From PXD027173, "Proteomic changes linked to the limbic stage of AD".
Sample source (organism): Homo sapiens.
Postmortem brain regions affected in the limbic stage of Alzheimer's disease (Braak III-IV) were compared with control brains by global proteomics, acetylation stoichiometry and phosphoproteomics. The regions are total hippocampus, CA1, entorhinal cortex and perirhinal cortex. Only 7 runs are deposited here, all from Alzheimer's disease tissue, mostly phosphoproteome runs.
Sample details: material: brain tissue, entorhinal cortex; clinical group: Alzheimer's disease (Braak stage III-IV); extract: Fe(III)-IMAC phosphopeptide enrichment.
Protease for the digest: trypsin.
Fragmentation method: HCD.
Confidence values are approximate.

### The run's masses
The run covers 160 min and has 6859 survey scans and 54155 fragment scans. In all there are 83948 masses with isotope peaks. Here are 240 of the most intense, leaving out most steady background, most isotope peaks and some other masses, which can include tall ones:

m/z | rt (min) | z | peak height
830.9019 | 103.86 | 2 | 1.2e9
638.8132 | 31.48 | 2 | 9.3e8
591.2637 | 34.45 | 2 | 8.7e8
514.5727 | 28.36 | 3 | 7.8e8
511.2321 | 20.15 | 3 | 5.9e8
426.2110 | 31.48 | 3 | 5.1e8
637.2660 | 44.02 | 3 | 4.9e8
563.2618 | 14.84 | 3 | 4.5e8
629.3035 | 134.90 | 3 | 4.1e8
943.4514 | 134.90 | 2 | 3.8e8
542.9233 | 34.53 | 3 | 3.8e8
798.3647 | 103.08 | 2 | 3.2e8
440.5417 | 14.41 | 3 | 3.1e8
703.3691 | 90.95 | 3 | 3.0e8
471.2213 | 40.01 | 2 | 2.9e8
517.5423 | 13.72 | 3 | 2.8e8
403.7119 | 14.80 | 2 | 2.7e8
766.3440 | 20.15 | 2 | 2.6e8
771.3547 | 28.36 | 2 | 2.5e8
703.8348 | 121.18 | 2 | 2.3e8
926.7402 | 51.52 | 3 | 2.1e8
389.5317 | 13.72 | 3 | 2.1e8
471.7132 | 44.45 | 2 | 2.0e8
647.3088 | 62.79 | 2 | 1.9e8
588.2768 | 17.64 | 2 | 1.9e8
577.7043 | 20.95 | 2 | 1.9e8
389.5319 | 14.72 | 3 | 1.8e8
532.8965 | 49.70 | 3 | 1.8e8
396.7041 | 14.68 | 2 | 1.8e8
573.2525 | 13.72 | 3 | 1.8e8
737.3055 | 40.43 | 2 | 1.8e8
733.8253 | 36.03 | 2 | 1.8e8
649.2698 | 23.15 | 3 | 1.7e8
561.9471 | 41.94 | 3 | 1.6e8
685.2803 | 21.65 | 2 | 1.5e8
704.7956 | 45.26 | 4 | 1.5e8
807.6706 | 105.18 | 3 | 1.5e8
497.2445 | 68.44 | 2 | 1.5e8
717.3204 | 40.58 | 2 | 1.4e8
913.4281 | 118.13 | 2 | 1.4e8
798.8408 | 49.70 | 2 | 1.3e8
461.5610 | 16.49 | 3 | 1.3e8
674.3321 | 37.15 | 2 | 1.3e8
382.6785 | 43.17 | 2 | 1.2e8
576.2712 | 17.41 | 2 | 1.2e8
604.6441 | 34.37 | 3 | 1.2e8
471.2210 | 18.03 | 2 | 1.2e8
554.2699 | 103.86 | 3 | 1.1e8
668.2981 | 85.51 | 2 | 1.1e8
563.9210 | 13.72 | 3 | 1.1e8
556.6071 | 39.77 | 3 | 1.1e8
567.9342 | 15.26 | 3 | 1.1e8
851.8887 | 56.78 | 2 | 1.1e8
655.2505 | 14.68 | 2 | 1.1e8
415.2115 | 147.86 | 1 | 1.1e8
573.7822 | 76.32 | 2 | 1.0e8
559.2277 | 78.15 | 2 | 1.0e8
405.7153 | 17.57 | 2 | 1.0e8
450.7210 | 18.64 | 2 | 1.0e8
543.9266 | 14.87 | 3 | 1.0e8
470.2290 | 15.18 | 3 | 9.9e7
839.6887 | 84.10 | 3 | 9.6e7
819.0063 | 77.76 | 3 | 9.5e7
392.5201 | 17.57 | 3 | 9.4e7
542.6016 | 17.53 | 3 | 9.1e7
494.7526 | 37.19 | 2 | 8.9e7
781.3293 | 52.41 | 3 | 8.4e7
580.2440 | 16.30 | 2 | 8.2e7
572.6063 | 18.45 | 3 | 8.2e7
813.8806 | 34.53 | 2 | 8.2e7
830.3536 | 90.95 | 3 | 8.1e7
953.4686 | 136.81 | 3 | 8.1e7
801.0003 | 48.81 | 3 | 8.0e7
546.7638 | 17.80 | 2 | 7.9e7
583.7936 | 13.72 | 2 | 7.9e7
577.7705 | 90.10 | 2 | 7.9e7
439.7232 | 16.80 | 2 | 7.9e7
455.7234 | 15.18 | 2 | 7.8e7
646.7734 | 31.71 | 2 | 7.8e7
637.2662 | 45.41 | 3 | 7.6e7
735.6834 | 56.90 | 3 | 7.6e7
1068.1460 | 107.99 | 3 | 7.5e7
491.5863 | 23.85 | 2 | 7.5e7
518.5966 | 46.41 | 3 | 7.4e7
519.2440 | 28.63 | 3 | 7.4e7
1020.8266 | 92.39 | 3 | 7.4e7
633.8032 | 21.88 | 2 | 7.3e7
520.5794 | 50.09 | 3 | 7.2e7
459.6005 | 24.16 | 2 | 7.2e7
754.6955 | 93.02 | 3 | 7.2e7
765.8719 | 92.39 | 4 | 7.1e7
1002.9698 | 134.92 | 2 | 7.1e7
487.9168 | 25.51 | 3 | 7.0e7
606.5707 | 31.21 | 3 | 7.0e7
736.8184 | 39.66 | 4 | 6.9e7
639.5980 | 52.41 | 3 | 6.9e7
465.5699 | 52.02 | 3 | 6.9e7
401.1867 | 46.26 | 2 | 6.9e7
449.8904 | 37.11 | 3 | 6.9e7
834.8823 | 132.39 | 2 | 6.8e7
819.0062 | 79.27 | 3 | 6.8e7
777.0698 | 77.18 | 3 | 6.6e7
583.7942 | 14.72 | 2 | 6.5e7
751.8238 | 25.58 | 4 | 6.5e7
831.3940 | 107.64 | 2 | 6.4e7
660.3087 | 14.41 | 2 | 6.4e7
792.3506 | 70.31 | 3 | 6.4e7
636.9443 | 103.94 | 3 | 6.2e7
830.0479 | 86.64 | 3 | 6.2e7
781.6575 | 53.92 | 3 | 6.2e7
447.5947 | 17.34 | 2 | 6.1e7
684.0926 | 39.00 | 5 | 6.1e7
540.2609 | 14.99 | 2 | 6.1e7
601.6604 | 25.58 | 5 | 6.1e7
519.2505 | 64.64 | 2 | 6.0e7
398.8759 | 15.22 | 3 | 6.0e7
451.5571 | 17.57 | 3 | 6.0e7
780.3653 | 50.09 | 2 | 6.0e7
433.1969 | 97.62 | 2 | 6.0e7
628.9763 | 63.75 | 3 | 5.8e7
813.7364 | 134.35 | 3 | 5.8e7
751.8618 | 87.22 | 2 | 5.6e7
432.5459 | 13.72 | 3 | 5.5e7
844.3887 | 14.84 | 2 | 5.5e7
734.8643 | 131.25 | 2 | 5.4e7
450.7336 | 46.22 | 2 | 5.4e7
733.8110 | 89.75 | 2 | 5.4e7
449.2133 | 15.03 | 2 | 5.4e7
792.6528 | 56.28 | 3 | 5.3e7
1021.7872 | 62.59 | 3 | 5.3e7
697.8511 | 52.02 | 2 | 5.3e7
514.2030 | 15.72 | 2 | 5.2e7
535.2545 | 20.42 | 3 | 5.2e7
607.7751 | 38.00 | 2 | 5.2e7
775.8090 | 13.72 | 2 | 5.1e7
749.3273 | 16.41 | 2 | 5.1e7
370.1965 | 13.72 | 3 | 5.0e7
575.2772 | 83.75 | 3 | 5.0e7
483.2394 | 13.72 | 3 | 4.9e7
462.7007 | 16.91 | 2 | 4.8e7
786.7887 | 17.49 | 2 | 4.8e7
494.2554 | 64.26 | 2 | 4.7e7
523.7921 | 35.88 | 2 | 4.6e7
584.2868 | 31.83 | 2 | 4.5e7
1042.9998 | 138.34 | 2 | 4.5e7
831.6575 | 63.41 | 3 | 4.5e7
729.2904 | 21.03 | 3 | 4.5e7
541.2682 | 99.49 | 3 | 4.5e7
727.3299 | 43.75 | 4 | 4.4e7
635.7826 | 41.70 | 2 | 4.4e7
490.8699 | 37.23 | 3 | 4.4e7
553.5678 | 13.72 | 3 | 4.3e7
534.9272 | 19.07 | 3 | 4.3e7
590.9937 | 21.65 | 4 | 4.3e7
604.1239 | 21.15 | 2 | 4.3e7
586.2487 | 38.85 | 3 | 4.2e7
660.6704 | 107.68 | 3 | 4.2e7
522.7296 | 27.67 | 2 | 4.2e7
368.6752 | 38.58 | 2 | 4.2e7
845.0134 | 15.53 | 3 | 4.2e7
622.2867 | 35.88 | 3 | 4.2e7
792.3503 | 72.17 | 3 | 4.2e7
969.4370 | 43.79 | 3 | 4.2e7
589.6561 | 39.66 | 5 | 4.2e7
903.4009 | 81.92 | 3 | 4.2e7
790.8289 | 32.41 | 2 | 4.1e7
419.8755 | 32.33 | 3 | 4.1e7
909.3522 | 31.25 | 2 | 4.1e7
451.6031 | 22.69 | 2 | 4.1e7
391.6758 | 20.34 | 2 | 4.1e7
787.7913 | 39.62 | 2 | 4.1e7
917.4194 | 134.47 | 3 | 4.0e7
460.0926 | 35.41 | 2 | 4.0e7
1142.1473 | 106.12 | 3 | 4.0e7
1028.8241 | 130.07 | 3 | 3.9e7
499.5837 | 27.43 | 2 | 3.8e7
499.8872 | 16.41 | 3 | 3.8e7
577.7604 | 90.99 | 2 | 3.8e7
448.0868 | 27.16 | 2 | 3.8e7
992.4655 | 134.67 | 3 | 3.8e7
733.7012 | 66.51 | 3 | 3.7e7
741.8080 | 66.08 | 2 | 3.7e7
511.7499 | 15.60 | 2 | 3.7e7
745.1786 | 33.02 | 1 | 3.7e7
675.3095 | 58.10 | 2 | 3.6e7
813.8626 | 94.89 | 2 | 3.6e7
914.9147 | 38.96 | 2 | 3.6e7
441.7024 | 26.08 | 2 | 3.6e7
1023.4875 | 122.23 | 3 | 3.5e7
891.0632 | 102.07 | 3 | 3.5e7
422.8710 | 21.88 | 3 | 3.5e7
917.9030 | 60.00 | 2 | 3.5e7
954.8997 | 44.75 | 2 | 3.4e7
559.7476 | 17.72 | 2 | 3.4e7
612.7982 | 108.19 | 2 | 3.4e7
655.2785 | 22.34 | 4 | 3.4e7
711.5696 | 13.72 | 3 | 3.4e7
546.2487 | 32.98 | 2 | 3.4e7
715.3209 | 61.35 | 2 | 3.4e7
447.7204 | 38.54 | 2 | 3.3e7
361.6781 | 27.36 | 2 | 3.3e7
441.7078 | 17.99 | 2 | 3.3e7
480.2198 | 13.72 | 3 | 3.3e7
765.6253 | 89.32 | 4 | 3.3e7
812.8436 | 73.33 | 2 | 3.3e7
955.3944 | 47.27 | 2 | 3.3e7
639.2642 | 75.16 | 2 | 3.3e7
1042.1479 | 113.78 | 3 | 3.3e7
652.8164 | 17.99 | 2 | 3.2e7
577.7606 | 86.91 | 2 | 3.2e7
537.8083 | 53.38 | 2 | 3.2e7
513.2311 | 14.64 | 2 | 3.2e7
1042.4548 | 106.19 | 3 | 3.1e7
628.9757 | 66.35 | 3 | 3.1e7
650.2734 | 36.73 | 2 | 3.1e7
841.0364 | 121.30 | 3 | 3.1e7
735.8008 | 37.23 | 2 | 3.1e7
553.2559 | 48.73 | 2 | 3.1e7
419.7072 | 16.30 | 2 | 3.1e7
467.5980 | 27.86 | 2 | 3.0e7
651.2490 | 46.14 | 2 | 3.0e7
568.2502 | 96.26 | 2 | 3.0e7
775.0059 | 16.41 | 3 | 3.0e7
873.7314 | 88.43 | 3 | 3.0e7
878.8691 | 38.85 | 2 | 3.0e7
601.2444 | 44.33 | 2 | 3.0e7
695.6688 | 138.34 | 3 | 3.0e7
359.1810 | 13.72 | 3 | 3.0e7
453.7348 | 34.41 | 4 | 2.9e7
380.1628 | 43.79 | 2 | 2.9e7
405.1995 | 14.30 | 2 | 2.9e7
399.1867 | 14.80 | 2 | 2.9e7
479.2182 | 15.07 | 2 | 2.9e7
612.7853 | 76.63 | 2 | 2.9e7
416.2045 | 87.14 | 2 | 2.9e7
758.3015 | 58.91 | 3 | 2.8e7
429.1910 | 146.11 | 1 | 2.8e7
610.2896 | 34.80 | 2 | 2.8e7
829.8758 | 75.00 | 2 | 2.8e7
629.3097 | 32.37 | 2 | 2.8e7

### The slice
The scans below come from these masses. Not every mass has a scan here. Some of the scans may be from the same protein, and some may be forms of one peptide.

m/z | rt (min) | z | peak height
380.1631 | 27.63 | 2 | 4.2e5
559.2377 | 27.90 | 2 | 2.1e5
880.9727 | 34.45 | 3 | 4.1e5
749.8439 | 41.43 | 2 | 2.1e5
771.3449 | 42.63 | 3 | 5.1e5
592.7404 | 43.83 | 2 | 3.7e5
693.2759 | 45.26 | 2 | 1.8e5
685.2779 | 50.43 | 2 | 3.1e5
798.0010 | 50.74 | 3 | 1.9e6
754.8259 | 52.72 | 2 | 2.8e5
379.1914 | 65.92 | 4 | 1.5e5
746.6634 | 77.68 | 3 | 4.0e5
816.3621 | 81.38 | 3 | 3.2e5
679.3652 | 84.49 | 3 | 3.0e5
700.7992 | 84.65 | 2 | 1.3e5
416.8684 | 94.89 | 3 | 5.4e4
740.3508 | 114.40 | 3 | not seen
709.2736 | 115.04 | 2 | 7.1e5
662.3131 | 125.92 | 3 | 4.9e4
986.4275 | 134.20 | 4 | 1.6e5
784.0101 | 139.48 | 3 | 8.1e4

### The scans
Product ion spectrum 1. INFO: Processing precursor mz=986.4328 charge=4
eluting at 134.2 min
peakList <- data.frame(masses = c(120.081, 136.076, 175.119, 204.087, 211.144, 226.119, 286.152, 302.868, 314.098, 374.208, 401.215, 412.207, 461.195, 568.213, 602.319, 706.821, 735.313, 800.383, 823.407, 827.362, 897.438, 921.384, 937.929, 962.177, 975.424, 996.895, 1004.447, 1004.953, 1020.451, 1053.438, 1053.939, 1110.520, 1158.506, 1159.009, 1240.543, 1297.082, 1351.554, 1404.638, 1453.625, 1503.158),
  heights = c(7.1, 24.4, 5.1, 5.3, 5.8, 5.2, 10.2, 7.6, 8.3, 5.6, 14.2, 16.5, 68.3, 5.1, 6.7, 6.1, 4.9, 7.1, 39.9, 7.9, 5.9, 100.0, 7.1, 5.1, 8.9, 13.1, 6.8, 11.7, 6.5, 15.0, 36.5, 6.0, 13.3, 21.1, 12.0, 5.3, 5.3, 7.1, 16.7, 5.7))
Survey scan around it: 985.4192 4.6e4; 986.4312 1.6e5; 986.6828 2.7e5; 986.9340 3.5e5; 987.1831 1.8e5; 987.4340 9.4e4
Fragment annotation: 120.081 (Imm-F), 136.076 (Imm-Y), 175.119 (y1), 211.144 (LP internal), 226.119 (PQ internal), 286.152 (b2), 374.208 (PLY internal), 401.215 (y3), 412.207 (y7-H3PO4++), 461.195 (y7++), 568.213 (y4), 602.319 (PLYLD internal), 823.407 (y7-H3PO4), 921.384 (y7), 996.895 (b17++), 1004.447 (b18-H3PO4++), 1004.953 (b18-H3PO4++ 13C), 1020.451 (y8), 1053.438 (b18++), 1053.939 (b18++ 13C), 1158.506 (b20++), 1159.009 (b20++ 13C), 1351.554 (y11), 1453.625 (b25-NH3++), 1503.158 (b26-NH3++)
Peptide call: RES[+79.9663]KEQQEDSSATSFSDLPLYLDDTVPQQS[+79.9663]PER (20%) or RESKEQQEDS[+79.9663]SATSFSDLPLYLDDTVPQQS[+79.9663]PER (20%) or RESKEQQEDSS[+79.9663]ATSFSDLPLYLDDTVPQQS[+79.9663]PER (15%) or RESKEQQEDSSATS[+79.9663]FSDLPLYLDDTVPQQS[+79.9663]PER (15%) or none of these (30%)
The peaks do not settle the modification site.
From: IQ motif and SEC7 domain-containing protein 2 (IQSEC2, Q5JU85), if the peptide is right

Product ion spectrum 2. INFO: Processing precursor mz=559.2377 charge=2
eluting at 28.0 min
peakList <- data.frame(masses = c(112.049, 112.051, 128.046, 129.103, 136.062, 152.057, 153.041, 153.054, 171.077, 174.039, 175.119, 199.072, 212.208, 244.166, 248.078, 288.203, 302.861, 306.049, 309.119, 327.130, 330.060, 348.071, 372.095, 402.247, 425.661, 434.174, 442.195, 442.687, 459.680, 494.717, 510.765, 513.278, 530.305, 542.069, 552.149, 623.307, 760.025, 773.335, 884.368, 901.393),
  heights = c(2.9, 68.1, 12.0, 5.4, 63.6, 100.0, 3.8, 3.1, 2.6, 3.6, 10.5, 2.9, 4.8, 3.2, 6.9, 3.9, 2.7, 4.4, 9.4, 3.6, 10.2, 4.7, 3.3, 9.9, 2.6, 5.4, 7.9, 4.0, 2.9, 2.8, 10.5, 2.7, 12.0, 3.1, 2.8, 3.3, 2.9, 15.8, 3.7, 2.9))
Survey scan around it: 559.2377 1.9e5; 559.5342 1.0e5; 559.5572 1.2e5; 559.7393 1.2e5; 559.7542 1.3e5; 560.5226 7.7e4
Fragment annotation: 175.119 (y1), 199.072 (b2-H2O), 288.203 (y2), 327.130 (b3-H2O), 402.247 (y3), 442.687 (y6-NH3++), 494.717 (y7++), 513.278 (y4-NH3), 530.305 (y4), 773.335 (y5), 884.368 (y6-NH3), 901.393 (y6)
Peptide call: ESQY[+79.9663]QNLR (99%)
From: IQ motif and SEC7 domain-containing protein 2 (IQSEC2, Q5JU85)

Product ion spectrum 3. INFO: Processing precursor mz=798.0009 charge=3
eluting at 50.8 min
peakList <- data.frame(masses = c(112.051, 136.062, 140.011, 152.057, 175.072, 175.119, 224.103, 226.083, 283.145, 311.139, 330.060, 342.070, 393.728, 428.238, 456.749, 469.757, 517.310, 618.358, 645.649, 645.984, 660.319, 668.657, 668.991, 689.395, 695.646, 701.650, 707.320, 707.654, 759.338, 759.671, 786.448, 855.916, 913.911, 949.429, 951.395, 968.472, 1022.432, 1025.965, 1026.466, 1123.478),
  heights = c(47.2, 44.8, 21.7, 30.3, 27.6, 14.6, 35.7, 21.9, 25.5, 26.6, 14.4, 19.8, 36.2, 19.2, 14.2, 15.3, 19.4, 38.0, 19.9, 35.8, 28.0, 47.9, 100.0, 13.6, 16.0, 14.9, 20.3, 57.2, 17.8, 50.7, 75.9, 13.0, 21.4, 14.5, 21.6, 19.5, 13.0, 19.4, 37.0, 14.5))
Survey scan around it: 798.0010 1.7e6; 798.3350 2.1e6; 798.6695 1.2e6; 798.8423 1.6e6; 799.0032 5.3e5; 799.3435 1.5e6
Fragment annotation: 175.072 (b2), 175.119 (y1), 342.070 (b3), 393.728 (y7++), 428.238 (y8-H3PO4++), 517.310 (y4), 618.358 (y5), 689.395 (y6), 707.320 (y13-NH3++), 786.448 (y7), 1025.965 (y21++), 1026.466 (y21++ 13C)
Peptide call: SSS[+79.9663]PGAGGGHSTSTSTS[+79.9663]PATTLQR (50%) or SSS[+79.9663]PGAGGGHSTSTS[+79.9663]TSPATTLQR (10%) or none of these (40%)
The peaks do not settle the modification site.
From: IQ motif and SEC7 domain-containing protein 2 (IQSEC2, Q5JU85), if the peptide is right

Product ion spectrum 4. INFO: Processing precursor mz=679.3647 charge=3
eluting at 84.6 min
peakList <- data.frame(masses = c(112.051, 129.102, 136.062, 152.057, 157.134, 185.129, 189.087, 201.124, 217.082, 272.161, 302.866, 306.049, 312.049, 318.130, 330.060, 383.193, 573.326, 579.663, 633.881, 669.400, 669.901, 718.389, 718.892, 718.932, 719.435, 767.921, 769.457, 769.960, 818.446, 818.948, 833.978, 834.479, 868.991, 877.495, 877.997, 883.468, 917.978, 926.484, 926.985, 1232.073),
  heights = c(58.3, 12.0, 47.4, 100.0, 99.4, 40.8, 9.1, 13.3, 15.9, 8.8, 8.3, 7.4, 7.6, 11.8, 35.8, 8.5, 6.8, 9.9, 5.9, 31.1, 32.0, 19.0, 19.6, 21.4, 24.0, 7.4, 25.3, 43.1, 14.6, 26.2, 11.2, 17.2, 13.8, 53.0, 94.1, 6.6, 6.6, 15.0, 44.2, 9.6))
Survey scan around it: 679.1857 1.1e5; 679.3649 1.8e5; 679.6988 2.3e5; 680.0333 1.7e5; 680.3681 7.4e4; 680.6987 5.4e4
Fragment annotation: 129.102 (y1-H2O), 157.134 (a2), 185.129 (b2), 272.161 (b3), 318.130 (SET internal), 383.193 (b4-H2O), 633.881 (y11-H3PO4++), 669.400 (y12-H3PO4++), 669.901 (y12-H3PO4++ 13C), 718.389 (y12++), 718.892 (y12++ 13C), 718.932 (y13-H3PO4++), 719.435 (y13-H3PO4++ 13C), 767.921 (y13++), 769.457 (y14-H3PO4++), 769.960 (y14-H3PO4++ 13C), 818.446 (y14++), 818.948 (y14++ 13C), 833.978 (y15-H3PO4++), 834.479 (y15-H3PO4++ 13C), 877.495 (y16-H3PO4++), 877.997 (y16-H3PO4++ 13C), 917.978 (y16-NH3++), 926.484 (y16++)
Peptide call: ALSETVAEQSVRPLKLS[+79.9663]K (80%) or ALSETVAEQS[+79.9663]VRPLKLSK (10%)
The peaks do not settle the modification site.
From: Volume-regulated anion channel subunit LRRC8B (LRRC8B, Q6P9F7)

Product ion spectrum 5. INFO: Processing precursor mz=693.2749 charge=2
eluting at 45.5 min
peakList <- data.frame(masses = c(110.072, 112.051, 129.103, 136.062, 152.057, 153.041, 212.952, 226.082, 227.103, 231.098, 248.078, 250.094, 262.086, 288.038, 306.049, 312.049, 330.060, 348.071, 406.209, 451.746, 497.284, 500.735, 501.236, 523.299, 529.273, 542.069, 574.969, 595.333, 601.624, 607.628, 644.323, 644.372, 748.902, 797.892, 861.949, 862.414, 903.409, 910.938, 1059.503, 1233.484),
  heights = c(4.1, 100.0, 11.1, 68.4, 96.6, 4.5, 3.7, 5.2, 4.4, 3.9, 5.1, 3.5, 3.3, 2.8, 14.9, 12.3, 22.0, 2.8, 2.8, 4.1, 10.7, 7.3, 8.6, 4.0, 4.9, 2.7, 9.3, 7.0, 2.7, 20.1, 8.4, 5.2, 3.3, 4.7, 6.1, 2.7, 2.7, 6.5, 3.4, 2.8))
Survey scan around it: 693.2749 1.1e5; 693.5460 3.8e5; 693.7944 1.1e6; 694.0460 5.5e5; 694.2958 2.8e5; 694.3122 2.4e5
Fragment annotation: 262.086 (b2), 529.273 (y4)
Peptide call: M[+15.9949]NEDGLT[+79.9663]PEQR (60%) or none of these (40%)
From: Visinin-like protein 1 (VSNL1, P62760), if the peptide is right

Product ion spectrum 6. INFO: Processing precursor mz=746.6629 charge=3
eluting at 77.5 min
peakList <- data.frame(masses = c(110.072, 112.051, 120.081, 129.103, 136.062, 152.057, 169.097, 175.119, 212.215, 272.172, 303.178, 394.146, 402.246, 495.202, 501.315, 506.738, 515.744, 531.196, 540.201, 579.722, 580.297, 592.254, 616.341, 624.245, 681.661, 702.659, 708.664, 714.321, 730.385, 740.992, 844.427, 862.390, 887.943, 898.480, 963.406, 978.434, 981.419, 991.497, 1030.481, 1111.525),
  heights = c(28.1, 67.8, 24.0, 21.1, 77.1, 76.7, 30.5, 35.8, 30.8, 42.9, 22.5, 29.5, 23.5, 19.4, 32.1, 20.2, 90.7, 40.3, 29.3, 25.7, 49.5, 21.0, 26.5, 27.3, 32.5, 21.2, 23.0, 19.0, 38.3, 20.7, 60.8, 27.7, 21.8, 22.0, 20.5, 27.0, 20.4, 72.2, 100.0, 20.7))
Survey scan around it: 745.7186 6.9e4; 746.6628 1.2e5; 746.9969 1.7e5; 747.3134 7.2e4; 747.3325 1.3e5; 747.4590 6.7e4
Fragment annotation: 110.072 (Imm-H), 120.081 (Imm-F), 169.097 (PA internal), 175.119 (y1), 303.178 (y2), 402.246 (y3), 501.315 (y4), 531.196 (b8-H2O++), 540.201 (b8++), 579.722 (b9-H2O++), 580.297 (y10++), 616.341 (y5), 624.245 (b10++), 730.385 (y6), 740.992 (parent-NH3+++), 844.427 (y7), 981.419 (b8-H3PO4), 991.497 (y8)
Peptide call: ETRHS[+79.9663]WDSPAFNNDVVQR (45%) or ETRHSWDS[+79.9663]PAFNNDVVQR (30%) or ET[+79.9663]RHSWDSPAFNNDVVQR (25%)
The peaks do not settle the modification site.
From: IQ motif and SEC7 domain-containing protein 2 (IQSEC2, Q5JU85)

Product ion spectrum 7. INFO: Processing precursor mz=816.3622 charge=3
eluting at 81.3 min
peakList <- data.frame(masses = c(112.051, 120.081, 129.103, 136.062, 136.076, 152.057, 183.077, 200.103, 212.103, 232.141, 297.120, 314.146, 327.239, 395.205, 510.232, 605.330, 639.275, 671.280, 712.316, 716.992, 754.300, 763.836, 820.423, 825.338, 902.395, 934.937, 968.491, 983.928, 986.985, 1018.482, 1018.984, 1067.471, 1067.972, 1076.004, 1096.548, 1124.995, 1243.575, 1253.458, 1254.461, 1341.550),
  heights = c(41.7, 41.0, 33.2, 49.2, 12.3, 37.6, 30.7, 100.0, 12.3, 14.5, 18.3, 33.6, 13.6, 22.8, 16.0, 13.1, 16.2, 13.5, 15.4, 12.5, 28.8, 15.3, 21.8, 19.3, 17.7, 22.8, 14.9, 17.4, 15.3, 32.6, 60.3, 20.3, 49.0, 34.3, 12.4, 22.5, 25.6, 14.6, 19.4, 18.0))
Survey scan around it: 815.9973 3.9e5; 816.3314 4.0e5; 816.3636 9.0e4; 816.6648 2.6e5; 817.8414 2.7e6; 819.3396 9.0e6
Fragment annotation: 120.081 (Imm-F), 136.076 (Imm-Y), 183.077 (b2-NH3), 200.103 (b2), 297.120 (b3-NH3), 314.146 (b3), 671.280 (y13++), 763.836 (y15++), 1018.482 (y20-H3PO4++), 1018.984 (y20-H3PO4++ 13C), 1067.471 (y20++), 1067.972 (y20++ 13C), 1243.575 (y13-H3PO4), 1341.550 (y13)
Peptide call: AQNPAYFEGKPAS[+79.9663]LDEGAM[+15.9949]AGAR (60%) or none of these (40%)
From: IQ motif and SEC7 domain-containing protein 2 (IQSEC2, Q5JU85), if the peptide is right

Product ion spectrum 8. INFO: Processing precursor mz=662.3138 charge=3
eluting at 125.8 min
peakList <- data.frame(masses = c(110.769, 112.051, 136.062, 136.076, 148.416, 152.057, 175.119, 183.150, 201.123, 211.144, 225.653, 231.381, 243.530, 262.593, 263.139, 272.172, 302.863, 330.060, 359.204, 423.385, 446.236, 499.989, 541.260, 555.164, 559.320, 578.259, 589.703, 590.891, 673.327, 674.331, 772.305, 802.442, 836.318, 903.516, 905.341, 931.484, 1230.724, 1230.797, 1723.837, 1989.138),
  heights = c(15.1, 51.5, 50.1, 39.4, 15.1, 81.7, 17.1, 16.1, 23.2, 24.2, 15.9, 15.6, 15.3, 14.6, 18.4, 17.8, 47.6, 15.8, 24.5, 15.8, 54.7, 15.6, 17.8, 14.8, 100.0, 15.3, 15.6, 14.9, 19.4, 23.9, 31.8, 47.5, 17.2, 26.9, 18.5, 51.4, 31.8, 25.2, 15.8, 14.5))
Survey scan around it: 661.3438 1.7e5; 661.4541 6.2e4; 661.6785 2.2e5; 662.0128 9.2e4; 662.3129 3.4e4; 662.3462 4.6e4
Fragment annotation: 175.119 (y1), 272.172 (y2), 359.204 (y3), 446.236 (y4), 541.260 (b6-NH3), 559.320 (y5), 802.442 (y8), 931.484 (y9)
Peptide call: NSVGSLDS[+79.9663]TIEGSVISSPR (35%) or NSVGSLDST[+79.9663]IEGSVISSPR (20%) or NS[+79.9663]VGSLDSTIEGSVISSPR (15%) or NSVGS[+79.9663]LDSTIEGSVISSPR (15%)
The peaks do not settle the modification site.
From: IQ motif and SEC7 domain-containing protein 2 (IQSEC2, Q5JU85)

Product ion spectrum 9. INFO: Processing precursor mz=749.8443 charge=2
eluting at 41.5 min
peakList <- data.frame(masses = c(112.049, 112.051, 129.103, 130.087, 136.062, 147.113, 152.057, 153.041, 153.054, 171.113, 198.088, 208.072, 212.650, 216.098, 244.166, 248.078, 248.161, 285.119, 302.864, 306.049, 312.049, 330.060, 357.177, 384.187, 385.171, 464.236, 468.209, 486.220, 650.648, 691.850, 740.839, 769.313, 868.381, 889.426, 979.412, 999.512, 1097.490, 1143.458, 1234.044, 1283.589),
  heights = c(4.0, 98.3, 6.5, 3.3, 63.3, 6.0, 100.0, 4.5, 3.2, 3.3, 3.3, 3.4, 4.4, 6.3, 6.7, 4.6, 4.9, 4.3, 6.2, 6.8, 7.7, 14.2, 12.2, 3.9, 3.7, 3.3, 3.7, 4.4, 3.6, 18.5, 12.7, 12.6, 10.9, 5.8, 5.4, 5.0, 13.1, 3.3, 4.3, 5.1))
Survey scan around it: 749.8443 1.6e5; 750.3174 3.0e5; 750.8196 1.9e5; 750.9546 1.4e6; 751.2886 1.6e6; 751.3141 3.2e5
Fragment annotation: 129.103 (y1-H2O), 130.087 (y1-NH3), 147.113 (y1), 198.088 (b2-H2O), 216.098 (b2), 244.166 (y2), 285.119 (b3-H2O), 384.187 (b4-H2O), 385.171 (b4-NH3), 486.220 (b5-NH3), 740.839 (parent-H2O++), 769.313 (y6), 868.381 (y7), 979.412 (y8-NH3), 999.512 (y9-H3PO4), 1097.490 (y9), 1283.589 (y11)
Peptide call: QSSVTQVTEQS[+79.9663]PK (90%) or QSSVTQVT[+79.9663]EQSPK (5%)
The peaks do not settle the modification site.
From: Zinc finger protein 638 (ZNF638, Q14966)

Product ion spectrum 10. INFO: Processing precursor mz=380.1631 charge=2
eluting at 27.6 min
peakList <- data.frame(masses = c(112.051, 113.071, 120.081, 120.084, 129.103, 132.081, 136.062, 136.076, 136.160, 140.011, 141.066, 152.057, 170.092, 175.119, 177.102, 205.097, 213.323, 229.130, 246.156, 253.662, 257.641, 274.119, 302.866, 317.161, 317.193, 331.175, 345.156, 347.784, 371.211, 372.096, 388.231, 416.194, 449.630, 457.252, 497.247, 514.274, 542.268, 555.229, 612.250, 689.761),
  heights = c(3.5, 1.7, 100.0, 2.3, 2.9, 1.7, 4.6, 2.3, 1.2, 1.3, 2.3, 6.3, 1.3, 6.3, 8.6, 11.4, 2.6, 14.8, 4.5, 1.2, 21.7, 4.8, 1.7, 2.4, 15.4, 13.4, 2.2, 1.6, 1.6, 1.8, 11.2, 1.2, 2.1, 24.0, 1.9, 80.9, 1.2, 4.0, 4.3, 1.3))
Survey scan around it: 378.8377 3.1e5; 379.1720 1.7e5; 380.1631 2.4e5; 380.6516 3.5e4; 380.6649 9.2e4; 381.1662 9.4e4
Fragment annotation: 120.081 (Imm-F), 175.119 (y1), 177.102 (a2), 205.097 (b2), 229.130 (y2-NH3), 246.156 (y2), 257.641 (y6-H3PO4++), 274.119 (b3-H3PO4), 317.193 (y3), 331.175 (parent-H3PO4++), 345.156 (b4-H3PO4), 372.096 (b3), 388.231 (y4), 416.194 (b5-H3PO4), 457.252 (y5-H3PO4), 514.274 (y6-H3PO4), 555.229 (y5), 612.250 (y6)
Peptide call: FGS[+79.9663]AAAR (99%)
From: Metabotropic glutamate receptor 2 (GRM2, Q14416)

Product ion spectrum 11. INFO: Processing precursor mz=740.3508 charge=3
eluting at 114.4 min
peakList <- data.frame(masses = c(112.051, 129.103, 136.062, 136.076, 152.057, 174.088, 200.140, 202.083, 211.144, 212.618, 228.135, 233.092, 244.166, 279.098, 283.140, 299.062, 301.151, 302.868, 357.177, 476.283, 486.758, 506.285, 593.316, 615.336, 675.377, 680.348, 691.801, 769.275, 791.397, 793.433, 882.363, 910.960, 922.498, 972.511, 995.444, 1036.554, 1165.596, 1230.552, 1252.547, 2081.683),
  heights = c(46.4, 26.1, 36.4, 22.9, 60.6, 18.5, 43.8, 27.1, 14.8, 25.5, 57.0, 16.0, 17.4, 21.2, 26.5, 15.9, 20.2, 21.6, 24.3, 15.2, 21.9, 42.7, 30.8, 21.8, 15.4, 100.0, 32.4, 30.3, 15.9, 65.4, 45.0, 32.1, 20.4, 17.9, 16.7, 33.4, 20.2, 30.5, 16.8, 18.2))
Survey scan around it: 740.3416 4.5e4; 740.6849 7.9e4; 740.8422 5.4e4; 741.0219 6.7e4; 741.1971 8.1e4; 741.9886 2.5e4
Fragment annotation: 174.088 (a2), 202.083 (b2), 283.140 (b3-H2O), 301.151 (b3), 506.285 (y4), 593.316 (y5), 680.348 (y6), 791.397 (y15++), 793.433 (y7), 910.960 (y18-H3PO4++), 1036.554 (y10), 1165.596 (y11)
Peptide call: NSVGS[+79.9663]LDSTIEGSVISSPRPH (80%) or none of these (20%)
From: IQ motif and SEC7 domain-containing protein 2 (IQSEC2, Q5JU85), if the peptide is right

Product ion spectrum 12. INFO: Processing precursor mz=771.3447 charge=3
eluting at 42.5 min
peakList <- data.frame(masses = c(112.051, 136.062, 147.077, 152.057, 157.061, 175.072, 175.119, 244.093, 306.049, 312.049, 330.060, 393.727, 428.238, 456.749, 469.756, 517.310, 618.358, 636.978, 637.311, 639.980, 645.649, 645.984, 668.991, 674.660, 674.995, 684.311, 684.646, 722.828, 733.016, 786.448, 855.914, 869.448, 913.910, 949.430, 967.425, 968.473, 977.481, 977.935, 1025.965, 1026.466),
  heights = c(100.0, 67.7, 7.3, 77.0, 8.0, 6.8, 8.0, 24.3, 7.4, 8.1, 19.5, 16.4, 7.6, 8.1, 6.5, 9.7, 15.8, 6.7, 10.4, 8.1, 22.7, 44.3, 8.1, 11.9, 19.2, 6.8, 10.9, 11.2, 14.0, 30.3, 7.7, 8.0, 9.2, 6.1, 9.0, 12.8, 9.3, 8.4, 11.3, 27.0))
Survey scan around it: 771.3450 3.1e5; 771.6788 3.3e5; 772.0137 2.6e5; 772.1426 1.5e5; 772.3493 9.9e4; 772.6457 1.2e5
Fragment annotation: 147.077 (a2), 157.061 (b2-H2O), 175.072 (b2), 175.119 (y1), 244.093 (b3-H2O), 393.727 (y7++), 428.238 (y8-H3PO4++), 517.310 (y4), 618.358 (y5), 684.311 (y21+++), 684.646 (y21+++ 13C), 786.448 (y7), 1025.965 (y21++), 1026.466 (y21++ 13C)
Peptide call: SSSPGAGGGHSTSTSTS[+79.9663]PATTLQR (70%) or SSSPGAGGGHSTSTS[+79.9663]TSPATTLQR (5%) or none of these (25%)
The peaks do not settle the modification site.
From: IQ motif and SEC7 domain-containing protein 2 (IQSEC2, Q5JU85), if the peptide is right

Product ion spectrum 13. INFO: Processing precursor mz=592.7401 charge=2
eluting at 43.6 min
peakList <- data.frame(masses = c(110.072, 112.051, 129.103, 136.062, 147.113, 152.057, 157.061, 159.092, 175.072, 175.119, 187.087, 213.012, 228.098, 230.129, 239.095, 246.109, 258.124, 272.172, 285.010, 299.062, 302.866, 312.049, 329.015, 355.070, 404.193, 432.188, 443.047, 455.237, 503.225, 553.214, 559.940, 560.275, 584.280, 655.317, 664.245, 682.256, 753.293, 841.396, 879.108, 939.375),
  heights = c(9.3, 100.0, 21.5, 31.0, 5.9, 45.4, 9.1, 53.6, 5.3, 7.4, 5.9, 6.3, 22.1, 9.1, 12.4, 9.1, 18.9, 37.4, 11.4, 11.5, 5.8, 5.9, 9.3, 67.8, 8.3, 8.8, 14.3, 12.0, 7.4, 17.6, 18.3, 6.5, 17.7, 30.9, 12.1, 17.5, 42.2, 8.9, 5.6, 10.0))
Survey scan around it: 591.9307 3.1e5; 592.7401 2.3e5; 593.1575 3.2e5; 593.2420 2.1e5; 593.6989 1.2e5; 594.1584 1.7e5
Fragment annotation: 157.061 (b2-H2O), 159.092 (Imm-W), 175.072 (b2), 175.119 (y1), 228.098 (b3-H2O), 230.129 (AW-CO internal), 246.109 (b3), 258.124 (AW internal), 272.172 (y2), 404.193 (a4), 432.188 (b4), 455.237 (y5-H3PO4), 503.225 (b5), 553.214 (y5), 584.280 (y6-H3PO4), 655.317 (y7-H3PO4), 664.245 (y6-H2O), 682.256 (y6), 753.293 (y7), 841.396 (y8-H3PO4), 939.375 (y8)
Peptide call: SSAWAEGGS[+79.9663]PR (99%)
From: Junction-mediating and -regulatory protein (JMY, Q8N9B5)

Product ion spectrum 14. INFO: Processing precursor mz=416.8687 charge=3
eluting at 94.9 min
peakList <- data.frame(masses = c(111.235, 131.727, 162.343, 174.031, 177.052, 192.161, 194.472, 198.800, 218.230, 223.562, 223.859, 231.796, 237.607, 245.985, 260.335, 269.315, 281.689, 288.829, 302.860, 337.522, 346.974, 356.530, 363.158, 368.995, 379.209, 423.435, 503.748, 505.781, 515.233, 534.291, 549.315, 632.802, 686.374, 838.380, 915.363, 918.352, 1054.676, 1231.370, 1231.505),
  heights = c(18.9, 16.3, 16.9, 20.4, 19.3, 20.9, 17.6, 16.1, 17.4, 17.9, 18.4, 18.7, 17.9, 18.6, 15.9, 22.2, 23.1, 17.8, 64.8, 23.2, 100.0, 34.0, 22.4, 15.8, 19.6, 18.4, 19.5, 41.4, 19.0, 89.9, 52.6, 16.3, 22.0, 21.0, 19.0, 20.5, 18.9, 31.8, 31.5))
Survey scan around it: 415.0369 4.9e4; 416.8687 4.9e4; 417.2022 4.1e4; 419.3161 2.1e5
Fragment annotation: 337.522 (y9+++), 356.530 (y10+++), 379.209 (y3), 505.781 (y9++), 534.291 (y10++), 549.315 (y5), 686.374 (y6)
Peptide call: T[+79.9663]GPNLHGLFGR (99%)
From: Cytochrome c (CYCS, P99999)

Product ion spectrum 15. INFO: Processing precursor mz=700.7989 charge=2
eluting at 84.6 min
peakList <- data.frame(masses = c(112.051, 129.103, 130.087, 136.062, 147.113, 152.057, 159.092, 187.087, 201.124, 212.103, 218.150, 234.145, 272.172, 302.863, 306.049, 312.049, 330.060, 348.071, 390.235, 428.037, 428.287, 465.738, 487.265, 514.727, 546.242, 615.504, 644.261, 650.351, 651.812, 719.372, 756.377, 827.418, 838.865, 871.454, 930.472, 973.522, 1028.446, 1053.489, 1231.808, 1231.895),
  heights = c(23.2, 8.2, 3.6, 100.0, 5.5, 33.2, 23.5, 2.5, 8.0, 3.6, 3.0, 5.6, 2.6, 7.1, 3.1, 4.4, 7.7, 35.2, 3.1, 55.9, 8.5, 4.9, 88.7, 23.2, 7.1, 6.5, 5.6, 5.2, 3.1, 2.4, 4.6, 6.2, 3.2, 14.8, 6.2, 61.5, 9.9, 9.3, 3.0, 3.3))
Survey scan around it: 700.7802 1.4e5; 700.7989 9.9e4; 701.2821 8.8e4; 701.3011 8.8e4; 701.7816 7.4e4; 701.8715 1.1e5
Fragment annotation: 129.103 (y1-H2O), 130.087 (y1-NH3), 147.113 (y1), 159.092 (Imm-W), 234.145 (y2), 390.235 (y4), 465.738 (y9-H3PO4++), 514.727 (y9++), 650.351 (y6), 651.812 (parent-H3PO4++), 719.372 (y7-H3PO4), 930.472 (y9-H3PO4), 1028.446 (y9)
Peptide call: EGWPNS[+79.9663]PYGVSK (99%)
From: Carbonyl reductase [NADPH] 3 (CBR3, O75828)

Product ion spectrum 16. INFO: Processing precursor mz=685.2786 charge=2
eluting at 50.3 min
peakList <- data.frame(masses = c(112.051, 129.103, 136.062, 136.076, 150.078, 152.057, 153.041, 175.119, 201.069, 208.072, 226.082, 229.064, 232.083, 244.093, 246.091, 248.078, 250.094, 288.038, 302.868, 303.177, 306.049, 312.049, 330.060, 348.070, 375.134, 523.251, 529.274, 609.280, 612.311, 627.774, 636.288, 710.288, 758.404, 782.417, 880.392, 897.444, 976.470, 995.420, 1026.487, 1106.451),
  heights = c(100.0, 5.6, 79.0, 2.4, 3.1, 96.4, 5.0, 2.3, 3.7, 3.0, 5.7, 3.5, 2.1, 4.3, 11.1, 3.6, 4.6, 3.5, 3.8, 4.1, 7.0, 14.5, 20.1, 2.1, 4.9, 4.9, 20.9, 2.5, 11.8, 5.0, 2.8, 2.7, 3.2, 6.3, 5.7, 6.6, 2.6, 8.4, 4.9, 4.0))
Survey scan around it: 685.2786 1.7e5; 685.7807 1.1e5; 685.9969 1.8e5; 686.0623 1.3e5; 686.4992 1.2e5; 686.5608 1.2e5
Fragment annotation: 175.119 (y1), 229.064 (b2-NH3), 246.091 (b2), 303.177 (y2), 375.134 (b3), 529.274 (y4), 612.311 (y5-H3PO4), 636.288 (parent-H3PO4++), 710.288 (y5), 782.417 (y7-H3PO4), 880.392 (y7), 897.444 (y8-H3PO4), 995.420 (y8), 1026.487 (y9-H3PO4), 1106.451 (y9-H2O)
Peptide call: MNEDGLT[+79.9663]PEQR (99%)
From: Visinin-like protein 1 (VSNL1, P62760)

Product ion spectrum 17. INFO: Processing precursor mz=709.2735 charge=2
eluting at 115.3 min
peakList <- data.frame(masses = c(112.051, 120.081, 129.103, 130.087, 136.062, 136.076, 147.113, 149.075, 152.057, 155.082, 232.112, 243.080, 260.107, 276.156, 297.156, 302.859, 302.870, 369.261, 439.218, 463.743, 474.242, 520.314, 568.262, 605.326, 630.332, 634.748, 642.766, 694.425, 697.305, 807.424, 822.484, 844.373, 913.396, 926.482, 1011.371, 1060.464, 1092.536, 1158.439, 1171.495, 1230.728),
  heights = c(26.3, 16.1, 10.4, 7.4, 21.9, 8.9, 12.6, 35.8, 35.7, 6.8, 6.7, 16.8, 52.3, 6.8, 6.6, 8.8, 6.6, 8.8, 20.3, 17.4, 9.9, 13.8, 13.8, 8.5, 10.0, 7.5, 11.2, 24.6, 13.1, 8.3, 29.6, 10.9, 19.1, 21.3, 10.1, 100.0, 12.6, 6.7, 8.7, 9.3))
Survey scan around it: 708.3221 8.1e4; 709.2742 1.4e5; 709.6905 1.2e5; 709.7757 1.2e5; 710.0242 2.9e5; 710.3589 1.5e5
Fragment annotation: 120.081 (Imm-F), 129.103 (y1-H2O), 130.087 (y1-NH3), 136.076 (Imm-Y), 147.113 (y1), 232.112 (a2), 243.080 (b2-NH3), 260.107 (b2), 276.156 (y2), 439.218 (y3), 568.262 (y4), 634.748 (y9-H2O++), 697.305 (y5), 844.373 (y6), 913.396 (y7-H3PO4), 1011.371 (y7), 1060.464 (y8-H3PO4), 1158.439 (y8)
Peptide call: MQFS[+79.9663]FEEYEK (99%)
From: IQ motif and SEC7 domain-containing protein 2 (IQSEC2, Q5JU85)

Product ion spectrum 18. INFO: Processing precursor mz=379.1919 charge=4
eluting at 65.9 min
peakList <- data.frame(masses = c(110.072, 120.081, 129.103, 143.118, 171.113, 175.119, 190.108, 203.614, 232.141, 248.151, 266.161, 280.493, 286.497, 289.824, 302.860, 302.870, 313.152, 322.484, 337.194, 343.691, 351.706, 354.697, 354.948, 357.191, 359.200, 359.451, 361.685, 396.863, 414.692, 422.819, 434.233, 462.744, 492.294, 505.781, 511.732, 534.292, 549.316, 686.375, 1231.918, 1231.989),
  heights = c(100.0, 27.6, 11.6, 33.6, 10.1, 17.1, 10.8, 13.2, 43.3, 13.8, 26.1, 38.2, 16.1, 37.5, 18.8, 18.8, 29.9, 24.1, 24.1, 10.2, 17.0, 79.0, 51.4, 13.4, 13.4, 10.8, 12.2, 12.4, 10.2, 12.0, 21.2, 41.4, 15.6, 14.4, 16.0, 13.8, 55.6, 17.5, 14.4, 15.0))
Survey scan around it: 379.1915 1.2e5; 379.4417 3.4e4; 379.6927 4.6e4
Compared with scan 14, this peptide measures about 265.15 Da heavier. The peaks in common include that scan's y5, y6, y9++ and y10++.
Fragment annotation: 110.072 (Imm-H), 120.081 (Imm-F), 143.118 (GL-CO internal), 171.113 (GL internal), 175.119 (y1), 190.108 (y3++), 203.614 (b4-H3PO4++), 232.141 (y2), 248.151 (b2-H2O), 266.161 (b2), 322.484 (b8+++), 343.691 (y6++), 354.697 (parent-H3PO4++++), 354.948 (parent-H3PO4++++ 13C), 414.692 (b7++), 434.233 (b8-H3PO4++), 462.744 (b9-H3PO4++), 492.294 (y4), 505.781 (y9++), 511.732 (b9++), 534.292 (y10++), 549.316 (y5), 686.375 (y6)
Peptide call: HKT[+79.9663]GPNLHGLFGR (99%)
From: Cytochrome c (CYCS, P99999)

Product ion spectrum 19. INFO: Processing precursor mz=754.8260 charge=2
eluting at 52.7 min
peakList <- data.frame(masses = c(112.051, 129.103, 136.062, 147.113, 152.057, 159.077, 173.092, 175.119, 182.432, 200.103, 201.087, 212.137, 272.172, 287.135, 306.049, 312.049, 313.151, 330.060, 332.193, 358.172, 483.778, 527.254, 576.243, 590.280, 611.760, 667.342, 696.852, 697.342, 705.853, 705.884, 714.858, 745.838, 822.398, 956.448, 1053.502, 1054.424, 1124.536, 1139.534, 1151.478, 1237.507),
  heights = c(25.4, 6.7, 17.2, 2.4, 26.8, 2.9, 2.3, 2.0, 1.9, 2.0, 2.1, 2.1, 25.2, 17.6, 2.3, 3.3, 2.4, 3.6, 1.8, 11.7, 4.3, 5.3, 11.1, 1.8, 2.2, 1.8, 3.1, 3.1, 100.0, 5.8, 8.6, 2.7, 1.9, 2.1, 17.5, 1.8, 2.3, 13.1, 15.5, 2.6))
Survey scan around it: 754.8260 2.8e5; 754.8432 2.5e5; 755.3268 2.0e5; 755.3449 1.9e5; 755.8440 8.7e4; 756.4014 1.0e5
Fragment annotation: 129.103 (y1-H2O), 147.113 (y1), 159.077 (b2), 287.135 (b3), 332.193 (y3), 358.172 (b4), 527.254 (y10-H3PO4++), 576.243 (y10++), 611.760 (y11++), 667.342 (y6), 956.448 (y9-H3PO4), 1053.502 (y10-H3PO4), 1054.424 (y9), 1124.536 (y11-H3PO4), 1151.478 (y10)
Peptide call: TGQAPGYS[+79.9663]YTAANK (95%)
From: Cytochrome c (CYCS, P99999)

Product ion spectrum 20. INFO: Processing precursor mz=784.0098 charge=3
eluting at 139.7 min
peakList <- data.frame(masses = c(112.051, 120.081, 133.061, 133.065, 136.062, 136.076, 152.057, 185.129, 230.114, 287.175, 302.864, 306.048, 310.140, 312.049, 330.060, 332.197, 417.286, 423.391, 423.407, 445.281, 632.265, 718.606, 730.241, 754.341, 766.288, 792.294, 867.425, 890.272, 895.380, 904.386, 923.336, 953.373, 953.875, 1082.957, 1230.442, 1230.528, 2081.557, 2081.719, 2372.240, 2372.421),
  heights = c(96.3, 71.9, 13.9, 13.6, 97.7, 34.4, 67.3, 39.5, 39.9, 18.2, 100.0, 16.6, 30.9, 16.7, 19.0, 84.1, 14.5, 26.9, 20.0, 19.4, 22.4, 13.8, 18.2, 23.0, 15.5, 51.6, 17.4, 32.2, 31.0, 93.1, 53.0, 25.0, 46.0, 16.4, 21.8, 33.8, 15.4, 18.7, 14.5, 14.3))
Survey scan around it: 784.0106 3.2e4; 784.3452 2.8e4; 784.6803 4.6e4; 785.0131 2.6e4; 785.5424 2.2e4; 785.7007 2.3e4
Fragment annotation: 120.081 (Imm-F), 136.076 (Imm-Y), 185.129 (b2), 310.140 (PPD internal), 332.197 (b3), 417.286 (a4), 445.281 (b4), 632.265 (y6-H3PO4), 730.241 (y6), 792.294 (y7-H3PO4), 890.272 (y7), 904.386 (y16-H3PO4++), 923.336 (y8-H3PO4), 953.373 (y16++), 953.875 (y16++ 13C)
Peptide call: LAFLPPDPTYTLMC[+57.0215]DES[+79.9663]GSR (60%) or LAFLPPDPTYTLMC[+57.0215]DESGS[+79.9663]R (30%)
The peaks do not settle the modification site.
From: Alpha/beta hydrolase domain-containing protein 17B (ABHD17B, Q5VST6)

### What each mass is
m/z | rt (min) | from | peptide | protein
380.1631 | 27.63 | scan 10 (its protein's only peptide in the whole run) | FGS[+79.9663]AAAR | GRM2 (rests on one peptide)
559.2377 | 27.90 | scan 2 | ESQY[+79.9663]QNLR | IQSEC2
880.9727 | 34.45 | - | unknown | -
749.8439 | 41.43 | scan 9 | QSSVTQVTEQS[+79.9663]PK (site uncertain) | ZNF638
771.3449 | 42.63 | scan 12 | SSSPGAGGGHSTSTSTS[+79.9663]PATTLQR (uncertain) | IQSEC2, if the peptide is right
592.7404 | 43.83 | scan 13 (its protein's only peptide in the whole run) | SSAWAEGGS[+79.9663]PR | JMY (rests on one peptide)
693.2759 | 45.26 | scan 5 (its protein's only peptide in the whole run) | M[+15.9949]NEDGLT[+79.9663]PEQR (uncertain) | VSNL1, if the peptide is right (rests on one peptide)
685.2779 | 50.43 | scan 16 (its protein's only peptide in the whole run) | MNEDGLT[+79.9663]PEQR | VSNL1 (rests on one peptide)
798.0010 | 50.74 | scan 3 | SSS[+79.9663]PGAGGGHSTSTSTS[+79.9663]PATTLQR (only a guess) | IQSEC2, if the peptide is right
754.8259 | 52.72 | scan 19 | TGQAPGYS[+79.9663]YTAANK | CYCS
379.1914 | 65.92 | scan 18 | HKT[+79.9663]GPNLHGLFGR | CYCS
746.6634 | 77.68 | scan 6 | ETRHS[+79.9663]WDSPAFNNDVVQR (site uncertain) | IQSEC2
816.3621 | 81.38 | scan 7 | AQNPAYFEGKPAS[+79.9663]LDEGAM[+15.9949]AGAR (uncertain) | IQSEC2, if the peptide is right
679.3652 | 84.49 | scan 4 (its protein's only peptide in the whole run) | ALSETVAEQSVRPLKLS[+79.9663]K (site uncertain) | LRRC8B (rests on one peptide)
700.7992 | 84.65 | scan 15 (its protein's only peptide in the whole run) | EGWPNS[+79.9663]PYGVSK | CBR3 (rests on one peptide)
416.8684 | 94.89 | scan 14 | T[+79.9663]GPNLHGLFGR | CYCS
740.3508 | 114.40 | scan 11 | NSVGS[+79.9663]LDSTIEGSVISSPRPH (uncertain) | IQSEC2, if the peptide is right
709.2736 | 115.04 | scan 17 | MQFS[+79.9663]FEEYEK | IQSEC2
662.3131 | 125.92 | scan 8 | NSVGSLDS[+79.9663]TIEGSVISSPR (site uncertain) | IQSEC2
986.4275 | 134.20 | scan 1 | RES[+79.9663]KEQQEDSSATSFSDLPLYLDDTVPQQS[+79.9663]PER (only a guess) | IQSEC2, if the peptide is right
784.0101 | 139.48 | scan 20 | LAFLPPDPTYTLMC[+57.0215]DES[+79.9663]GSR (site uncertain) | ABHD17B

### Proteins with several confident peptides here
- Scans 2, 6, 8 and 17: 4 peptides of IQ motif and SEC7 domain-containing protein 2 (IQSEC2, Q5JU85). These scans cover residues 86-93, 390-399, 737-754 and 1157-1175 of its 1488 residues. Scans 1, 3, 7, 11 and 12 may belong here too.
- Scans 14, 18 and 19: 3 peptides of Cytochrome c (CYCS, P99999). These scans cover residues 27-39 and 41-54 of its 105 residues.